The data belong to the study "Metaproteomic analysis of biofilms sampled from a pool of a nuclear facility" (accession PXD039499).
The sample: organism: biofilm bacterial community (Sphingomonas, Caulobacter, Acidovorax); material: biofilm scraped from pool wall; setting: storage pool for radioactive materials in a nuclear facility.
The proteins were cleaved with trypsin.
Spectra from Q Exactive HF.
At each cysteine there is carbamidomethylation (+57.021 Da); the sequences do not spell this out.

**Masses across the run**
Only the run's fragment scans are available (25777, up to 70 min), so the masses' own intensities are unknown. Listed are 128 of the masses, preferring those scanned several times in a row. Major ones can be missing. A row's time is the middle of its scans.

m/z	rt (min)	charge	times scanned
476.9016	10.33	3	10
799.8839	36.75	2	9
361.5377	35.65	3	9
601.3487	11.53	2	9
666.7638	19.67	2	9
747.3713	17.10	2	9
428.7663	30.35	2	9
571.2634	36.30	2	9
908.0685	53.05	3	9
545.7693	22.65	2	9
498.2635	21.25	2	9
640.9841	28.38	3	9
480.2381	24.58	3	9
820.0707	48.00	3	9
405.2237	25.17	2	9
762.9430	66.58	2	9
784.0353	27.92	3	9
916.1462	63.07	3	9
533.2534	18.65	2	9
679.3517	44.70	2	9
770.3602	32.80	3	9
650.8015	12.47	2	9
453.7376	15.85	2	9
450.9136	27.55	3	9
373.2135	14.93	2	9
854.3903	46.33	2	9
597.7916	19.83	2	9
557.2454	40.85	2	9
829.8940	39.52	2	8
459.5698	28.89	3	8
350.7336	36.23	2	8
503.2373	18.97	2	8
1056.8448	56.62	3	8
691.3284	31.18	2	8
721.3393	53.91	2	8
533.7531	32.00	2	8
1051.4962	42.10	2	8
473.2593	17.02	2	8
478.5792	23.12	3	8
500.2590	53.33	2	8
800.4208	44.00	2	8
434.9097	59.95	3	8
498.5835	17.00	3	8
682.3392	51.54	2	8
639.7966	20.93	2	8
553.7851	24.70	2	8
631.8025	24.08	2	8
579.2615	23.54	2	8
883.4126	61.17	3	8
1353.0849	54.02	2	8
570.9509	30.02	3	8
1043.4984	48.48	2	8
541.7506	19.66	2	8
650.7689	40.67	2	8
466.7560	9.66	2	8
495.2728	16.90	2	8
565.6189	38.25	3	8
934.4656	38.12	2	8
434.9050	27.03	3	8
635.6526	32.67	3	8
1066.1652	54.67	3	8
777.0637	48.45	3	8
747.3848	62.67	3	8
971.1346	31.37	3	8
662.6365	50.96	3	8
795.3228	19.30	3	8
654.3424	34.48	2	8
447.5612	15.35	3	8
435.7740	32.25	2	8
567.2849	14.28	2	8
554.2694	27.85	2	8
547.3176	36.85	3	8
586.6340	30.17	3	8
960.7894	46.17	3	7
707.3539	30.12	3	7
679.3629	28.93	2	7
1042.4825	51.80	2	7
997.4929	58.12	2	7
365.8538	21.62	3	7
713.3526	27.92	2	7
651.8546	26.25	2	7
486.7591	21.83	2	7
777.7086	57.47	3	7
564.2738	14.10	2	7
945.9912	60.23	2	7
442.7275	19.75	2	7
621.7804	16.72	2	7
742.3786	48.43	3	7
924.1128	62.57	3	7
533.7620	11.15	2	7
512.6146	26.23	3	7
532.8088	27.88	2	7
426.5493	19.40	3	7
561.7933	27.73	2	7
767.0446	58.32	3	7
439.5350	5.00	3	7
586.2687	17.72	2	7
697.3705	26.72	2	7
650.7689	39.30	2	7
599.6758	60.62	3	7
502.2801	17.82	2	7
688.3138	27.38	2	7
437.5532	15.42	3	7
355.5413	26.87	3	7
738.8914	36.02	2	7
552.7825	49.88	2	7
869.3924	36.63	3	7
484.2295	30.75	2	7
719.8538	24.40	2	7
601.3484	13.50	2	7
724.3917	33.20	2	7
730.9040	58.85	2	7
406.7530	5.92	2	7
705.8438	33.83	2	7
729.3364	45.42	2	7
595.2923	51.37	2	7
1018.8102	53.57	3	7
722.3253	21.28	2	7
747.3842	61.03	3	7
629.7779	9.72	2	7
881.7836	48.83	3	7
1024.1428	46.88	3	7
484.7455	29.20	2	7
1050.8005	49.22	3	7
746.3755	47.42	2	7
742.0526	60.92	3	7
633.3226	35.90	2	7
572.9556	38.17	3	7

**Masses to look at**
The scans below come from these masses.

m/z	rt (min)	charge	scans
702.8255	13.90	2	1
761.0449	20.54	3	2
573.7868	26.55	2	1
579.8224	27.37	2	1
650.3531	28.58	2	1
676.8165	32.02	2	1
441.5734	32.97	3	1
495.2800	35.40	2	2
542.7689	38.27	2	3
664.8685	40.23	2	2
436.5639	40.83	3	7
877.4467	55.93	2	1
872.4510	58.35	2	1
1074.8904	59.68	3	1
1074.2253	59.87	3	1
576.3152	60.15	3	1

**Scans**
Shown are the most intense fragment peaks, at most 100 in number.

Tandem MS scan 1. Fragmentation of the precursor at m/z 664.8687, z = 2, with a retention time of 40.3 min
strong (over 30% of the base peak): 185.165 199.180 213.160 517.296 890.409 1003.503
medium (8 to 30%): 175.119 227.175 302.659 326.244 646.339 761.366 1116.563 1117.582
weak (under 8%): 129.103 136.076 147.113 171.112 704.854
Sequences that fit:
1) VLLIEDEPTTAK 0.99
Fragment matches: 129.10 [y1-H2O], 147.11 [y1], 185.17 [a2], 199.18 [int(LL-CO)], 213.16 [b2], 227.18 [int(LL)], 326.24 [b3], 517.30 [y5], 646.34 [y6], 761.37 [y7], 890.41 [y8], 1003.50 [y9], 1116.56 [y10]

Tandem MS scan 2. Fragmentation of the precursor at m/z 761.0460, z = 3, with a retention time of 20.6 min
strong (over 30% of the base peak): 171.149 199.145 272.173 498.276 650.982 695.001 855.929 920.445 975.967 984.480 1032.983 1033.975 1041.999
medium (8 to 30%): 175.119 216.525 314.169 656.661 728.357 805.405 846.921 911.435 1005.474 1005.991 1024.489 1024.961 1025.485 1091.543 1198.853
Sequences that fit:
1) VVDQETGAELEDNRPAREPR 0.90
Fragment matches: 171.15 [a2], 175.12 [y1], 199.15 [b2], 272.17 [y2], 314.17 [b3], 498.28 [y8²⁺], 695.00 [y18³⁺], 805.41 [y14²⁺], 846.92 [y15-H2O²⁺], 855.93 [y15²⁺], 911.44 [y16-H2O²⁺], 920.45 [y16²⁺], 975.97 [y17-NH3²⁺], 984.48 [y17²⁺], 1005.47 [b18²⁺], 1024.49 [b10-H2O], 1025.49 [b10-NH3], 1032.98 [y18-H2O²⁺], 1042.00 [y18²⁺], 1091.54 [y19²⁺]

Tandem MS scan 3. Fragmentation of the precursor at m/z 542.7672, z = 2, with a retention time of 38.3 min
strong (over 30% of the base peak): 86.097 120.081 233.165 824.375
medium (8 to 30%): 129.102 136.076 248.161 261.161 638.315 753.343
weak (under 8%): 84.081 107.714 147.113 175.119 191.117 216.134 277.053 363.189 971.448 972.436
Sequences that fit:
1) IFADFQDTK 0.99
Fragment matches: 84.08 [immonium K-NH3], 86.10 [immonium L/I], 120.08 [immonium F], 129.10 [y1-H2O], 147.11 [y1], 233.17 [a2], 248.16 [y2], 261.16 [b2], 363.19 [y3], 638.32 [y5], 753.34 [y6], 824.38 [y7], 971.45 [y8]

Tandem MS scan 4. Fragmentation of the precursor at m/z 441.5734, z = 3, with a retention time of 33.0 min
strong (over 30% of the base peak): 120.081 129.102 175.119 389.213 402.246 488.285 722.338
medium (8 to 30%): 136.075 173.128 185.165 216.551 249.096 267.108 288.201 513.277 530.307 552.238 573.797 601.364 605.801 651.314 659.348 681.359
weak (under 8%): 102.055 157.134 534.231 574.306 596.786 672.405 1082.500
Sequences that fit:
1) EHVGEVALVVDR 0.99
Fragment matches: 102.06 [a1], 175.12 [y1], 249.10 [b2-H2O], 267.11 [b2], 389.21 [y3], 488.29 [y4], 534.23 [b5-H2O], 552.24 [b5], 601.36 [y5], 651.31 [b6], 672.41 [y6], 722.34 [b7]

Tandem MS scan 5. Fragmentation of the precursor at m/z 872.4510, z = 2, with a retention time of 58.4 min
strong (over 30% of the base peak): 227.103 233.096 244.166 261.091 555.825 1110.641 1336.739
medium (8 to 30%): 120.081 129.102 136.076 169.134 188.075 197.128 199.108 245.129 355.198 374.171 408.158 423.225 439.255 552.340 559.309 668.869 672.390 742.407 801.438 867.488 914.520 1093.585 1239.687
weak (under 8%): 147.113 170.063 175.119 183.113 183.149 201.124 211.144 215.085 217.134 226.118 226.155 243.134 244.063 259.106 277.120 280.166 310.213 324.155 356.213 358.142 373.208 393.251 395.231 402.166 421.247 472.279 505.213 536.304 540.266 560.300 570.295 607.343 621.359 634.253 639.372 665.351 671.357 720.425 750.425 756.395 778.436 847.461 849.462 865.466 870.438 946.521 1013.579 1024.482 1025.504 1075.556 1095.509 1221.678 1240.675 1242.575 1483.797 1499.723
Sequences that fit:
1) MEFPEPVIELSVEPK 0.99
Fragment matches: 120.08 [immonium F], 129.10 [y1-H2O], 147.11 [y1], 169.13 [int(PV-CO)], 183.11 [int(LS-H2O)], 197.13 [int(PV)], 199.11 [int(PE-CO)], 201.12 [int(LS)], 217.13 [int(FP-CO)], 226.16 [y2-H2O], 227.10 [int(PE)], 233.10 [a2], 243.13 [int(IE)], 244.17 [y2], 245.13 [int(FP)], 259.11 [int(EF-H2O)], 261.09 [b2], 277.12 [int(EF)], 310.21 [int(PVI)], 324.16 [int(PEP)], 355.20 [y3-H2O], 373.21 [y3], 374.17 [int(EFP)], 408.16 [b3], 423.23 [int(PEPV)], 439.26 [int(EPVI)], 472.28 [y4], 505.21 [b4], 552.34 [int(PVIEL)], 555.83 [y10²⁺], 559.31 [y5], 634.25 [b5], 639.37 [int(PVIELS)], 665.35 [int(PEPVIE)], 668.87 [y12²⁺], 672.39 [y6], 742.41 [y13²⁺], 801.44 [y7], 914.52 [y8], 1013.58 [y9], 1110.64 [y10], 1221.68 [y11-H2O], 1239.69 [y11], 1336.74 [y12], 1483.80 [y13]

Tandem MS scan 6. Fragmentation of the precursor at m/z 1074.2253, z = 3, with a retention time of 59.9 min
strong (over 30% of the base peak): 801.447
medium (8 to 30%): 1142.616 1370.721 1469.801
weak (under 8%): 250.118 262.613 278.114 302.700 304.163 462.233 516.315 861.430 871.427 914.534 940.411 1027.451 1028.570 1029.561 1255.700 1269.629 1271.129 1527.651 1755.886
Sequences that fit:
1) FVSSNTASIFGPVSAGTQVDLNNIPTSLVER 0.90
Fragment matches: 304.16 [y2], 516.32 [y4], 801.45 [y7], 914.53 [y8], 1028.57 [y9], 1142.62 [y10], 1255.70 [y11], 1370.72 [y12], 1469.80 [y13]

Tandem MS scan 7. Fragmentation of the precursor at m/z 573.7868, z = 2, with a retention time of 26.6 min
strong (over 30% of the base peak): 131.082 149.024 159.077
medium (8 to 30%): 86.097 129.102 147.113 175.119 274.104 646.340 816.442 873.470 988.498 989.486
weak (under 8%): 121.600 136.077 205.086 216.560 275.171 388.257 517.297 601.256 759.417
Sequences that fit:
1) SADGGIEELQK 0.99
Fragment matches: 86.10 [immonium L/I], 129.10 [y1-H2O], 131.08 [a2], 147.11 [y1], 159.08 [b2], 274.10 [b3], 275.17 [y2], 388.26 [y3], 517.30 [y4], 646.34 [y5], 759.42 [y6], 816.44 [y7], 873.47 [y8], 988.50 [y9]

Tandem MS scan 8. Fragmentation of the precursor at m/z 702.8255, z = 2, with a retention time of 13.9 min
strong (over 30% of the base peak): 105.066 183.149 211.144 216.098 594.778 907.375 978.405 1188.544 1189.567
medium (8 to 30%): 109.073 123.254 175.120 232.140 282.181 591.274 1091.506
Sequences that fit:
1) SQPIASNDTEEGR at M+1 0.99
Fragment matches: 175.12 [y1], 183.15 [int(PI-CO)], 211.14 [int(PI)], 216.10 [b2], 232.14 [y2], 282.18 [int(PIA)], 591.27 [y5], 594.78 [y11²⁺], 907.38 [y8], 978.41 [y9], 1091.51 [y10], 1188.54 [y11]

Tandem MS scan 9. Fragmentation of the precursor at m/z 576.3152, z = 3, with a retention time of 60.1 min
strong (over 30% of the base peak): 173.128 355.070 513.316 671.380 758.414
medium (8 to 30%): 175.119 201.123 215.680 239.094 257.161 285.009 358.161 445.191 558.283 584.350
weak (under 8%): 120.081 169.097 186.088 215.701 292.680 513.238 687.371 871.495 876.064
Sequences that fit:
1) SIEDILANISSAPAAVR 0.99
Fragment matches: 169.10 [int(AP)], 173.13 [a2], 175.12 [y1], 186.09 [int(AN)], 201.12 [b2], 257.16 [y5²⁺], 292.68 [y6²⁺], 358.16 [int(IED)], 445.19 [b4], 513.32 [y5], 558.28 [b5], 584.35 [y6], 671.38 [y7], 758.41 [y8], 871.50 [y9]

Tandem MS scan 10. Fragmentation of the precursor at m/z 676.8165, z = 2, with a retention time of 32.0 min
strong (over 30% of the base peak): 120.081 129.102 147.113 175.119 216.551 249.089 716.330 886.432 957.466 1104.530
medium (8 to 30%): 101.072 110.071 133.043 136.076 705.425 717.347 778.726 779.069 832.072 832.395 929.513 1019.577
Sequences that fit:
1) M(+15.99)TFAGLSNPQDR 0.90
Fragment matches: 101.07 [immonium Q], 120.08 [immonium F], 175.12 [y1], 249.09 [b2], 716.33 [y6], 886.43 [y8], 957.47 [y9], 1104.53 [y10]

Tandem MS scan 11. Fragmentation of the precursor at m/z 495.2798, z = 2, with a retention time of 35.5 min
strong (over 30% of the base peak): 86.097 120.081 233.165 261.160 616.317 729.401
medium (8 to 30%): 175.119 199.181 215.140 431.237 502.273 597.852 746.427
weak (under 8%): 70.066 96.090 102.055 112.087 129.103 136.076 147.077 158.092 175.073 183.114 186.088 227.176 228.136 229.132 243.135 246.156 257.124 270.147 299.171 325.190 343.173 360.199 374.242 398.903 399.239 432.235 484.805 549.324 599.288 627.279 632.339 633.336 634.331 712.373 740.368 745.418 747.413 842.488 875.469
Sequences that fit:
1) FLLNAANAR 0.99
Fragment matches: 86.10 [immonium L/I], 112.09 [immonium R-NH3], 120.08 [immonium F], 158.09 [y1-NH3], 175.12 [y1], 186.09 [int(NA)], 199.18 [int(LL-CO)], 227.18 [int(LL)], 228.14 [int(LN)], 229.13 [y2-NH3], 233.17 [a2], 246.16 [y2], 257.12 [int(NAA)], 261.16 [b2], 299.17 [int(LNA)], 343.17 [y3-NH3], 360.20 [y3], 374.24 [b3], 431.24 [y4], 502.27 [y5], 599.29 [y6-NH3], 616.32 [y6], 712.37 [y7-NH3], 729.40 [y7], 842.49 [y8]

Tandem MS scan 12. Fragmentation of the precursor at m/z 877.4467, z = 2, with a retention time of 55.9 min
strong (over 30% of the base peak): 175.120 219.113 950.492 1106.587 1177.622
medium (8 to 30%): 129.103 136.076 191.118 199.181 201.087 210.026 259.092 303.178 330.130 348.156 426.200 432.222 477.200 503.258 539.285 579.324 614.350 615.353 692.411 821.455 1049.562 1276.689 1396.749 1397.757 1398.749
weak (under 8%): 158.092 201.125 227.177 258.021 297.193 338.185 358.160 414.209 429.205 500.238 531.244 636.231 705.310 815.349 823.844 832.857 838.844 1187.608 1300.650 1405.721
Sequences that fit:
1) FAEEVAGVEEIGAIYR at M+1 0.99
Fragment matches: 136.08 [immonium Y], 158.09 [y1-NH3], 175.12 [y1], 191.12 [a2], 201.09 [int(AE)], 219.11 [b2], 259.09 [int(EE)], 330.13 [int(AEE)], 338.19 [y2], 348.16 [b3], 358.16 [int(EEV)], 477.20 [b4], 579.32 [y5], 692.41 [y6], 821.46 [y7], 950.49 [y8], 1049.56 [y9], 1106.59 [y10], 1177.62 [y11], 1276.69 [y12], 1405.72 [y13]

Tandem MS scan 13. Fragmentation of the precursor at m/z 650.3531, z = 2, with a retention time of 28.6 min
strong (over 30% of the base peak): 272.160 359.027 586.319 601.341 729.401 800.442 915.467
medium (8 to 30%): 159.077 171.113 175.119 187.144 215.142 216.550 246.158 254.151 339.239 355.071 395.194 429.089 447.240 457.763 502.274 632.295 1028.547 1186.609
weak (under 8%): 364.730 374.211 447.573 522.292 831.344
Sequences that fit:
1) IGTLDAQVQQAR 0.99
Fragment matches: 159.08 [int(GT)], 171.11 [b2], 175.12 [y1], 246.16 [y2], 254.15 [b3-H2O], 272.16 [b3], 374.21 [y3], 502.27 [y4], 601.34 [y5], 729.40 [y6], 800.44 [y7], 915.47 [y8], 1028.55 [y9], 1186.61 [y11]

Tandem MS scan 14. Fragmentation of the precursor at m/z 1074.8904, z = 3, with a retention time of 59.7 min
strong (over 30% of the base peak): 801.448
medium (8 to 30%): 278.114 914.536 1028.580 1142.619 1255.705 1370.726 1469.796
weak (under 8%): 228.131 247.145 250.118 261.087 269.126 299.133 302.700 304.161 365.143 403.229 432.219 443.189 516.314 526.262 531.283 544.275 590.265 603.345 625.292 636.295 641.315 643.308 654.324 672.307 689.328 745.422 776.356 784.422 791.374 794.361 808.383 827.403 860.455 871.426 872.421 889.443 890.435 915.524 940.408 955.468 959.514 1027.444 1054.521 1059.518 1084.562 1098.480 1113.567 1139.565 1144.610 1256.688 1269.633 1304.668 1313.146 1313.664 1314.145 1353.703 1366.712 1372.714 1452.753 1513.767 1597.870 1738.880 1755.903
Sequences that fit:
1) FVSSNTASIFGPVSAGTQVDLNNIPTSLVER at M+2 0.98
Fragment matches: 247.15 [b2], 304.16 [y2], 403.23 [y3], 516.31 [y4], 603.35 [y5], 636.30 [b6], 689.33 [b7-H2O], 776.36 [b8-H2O], 784.42 [y7-NH3], 794.36 [b8], 801.45 [y7], 889.44 [b9-H2O], 890.44 [b9-NH3], 914.54 [y8], 1028.58 [y9], 1054.52 [b10], 1142.62 [y10], 1255.71 [y11], 1353.70 [y12-NH3], 1370.73 [y12], 1452.75 [y13-NH3], 1469.80 [y13], 1597.87 [y14], 1738.88 [y16-NH3], 1755.90 [y16]

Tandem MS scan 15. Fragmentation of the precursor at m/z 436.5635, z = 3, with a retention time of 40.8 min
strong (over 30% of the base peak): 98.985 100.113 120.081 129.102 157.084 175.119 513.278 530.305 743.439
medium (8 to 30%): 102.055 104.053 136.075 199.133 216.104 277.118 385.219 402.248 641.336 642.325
Sequences that fit: unassigned

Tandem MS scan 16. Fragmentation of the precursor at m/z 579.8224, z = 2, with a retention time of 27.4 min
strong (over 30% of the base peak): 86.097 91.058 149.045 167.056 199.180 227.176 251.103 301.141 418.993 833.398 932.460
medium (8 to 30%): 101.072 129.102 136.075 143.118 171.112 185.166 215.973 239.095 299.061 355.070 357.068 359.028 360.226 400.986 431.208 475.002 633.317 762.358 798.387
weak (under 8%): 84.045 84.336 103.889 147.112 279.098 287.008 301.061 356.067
Sequences that fit:
1) ILVAEGTDNVK 0.45
2) IIVAEGTDNVK 0.45
Fragment matches, assuming the first: 84.05 [immonium E-H2O], 86.10 [immonium L/I], 129.10 [y1-H2O], 143.12 [int(VA-CO)], 147.11 [y1], 171.11 [int(VA)], 199.18 [a2], 227.18 [b2], 360.23 [y3], 633.32 [y6], 762.36 [y7], 833.40 [y8], 932.46 [y9]

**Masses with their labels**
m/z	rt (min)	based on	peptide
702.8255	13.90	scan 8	SQPIASNDTEEGR at M+1
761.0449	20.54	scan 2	VVDQETGAELEDNRPAREPR
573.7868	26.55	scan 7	SADGGIEELQK
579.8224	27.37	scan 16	ILVAEGTDNVK (I or L uncertain)
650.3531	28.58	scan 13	IGTLDAQVQQAR
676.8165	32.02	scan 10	M(+15.99)TFAGLSNPQDR
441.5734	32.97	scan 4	EHVGEVALVVDR
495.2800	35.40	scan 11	FLLNAANAR
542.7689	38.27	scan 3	IFADFQDTK
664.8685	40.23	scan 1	VLLIEDEPTTAK
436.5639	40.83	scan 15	unlabelled
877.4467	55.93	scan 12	FAEEVAGVEEIGAIYR at M+1
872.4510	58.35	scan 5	MEFPEPVIELSVEPK
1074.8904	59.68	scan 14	FVSSNTASIFGPVSAGTQVDLNNIPTSLVER at M+2
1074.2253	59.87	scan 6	FVSSNTASIFGPVSAGTQVDLNNIPTSLVER
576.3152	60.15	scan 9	SIEDILANISSAPAAVR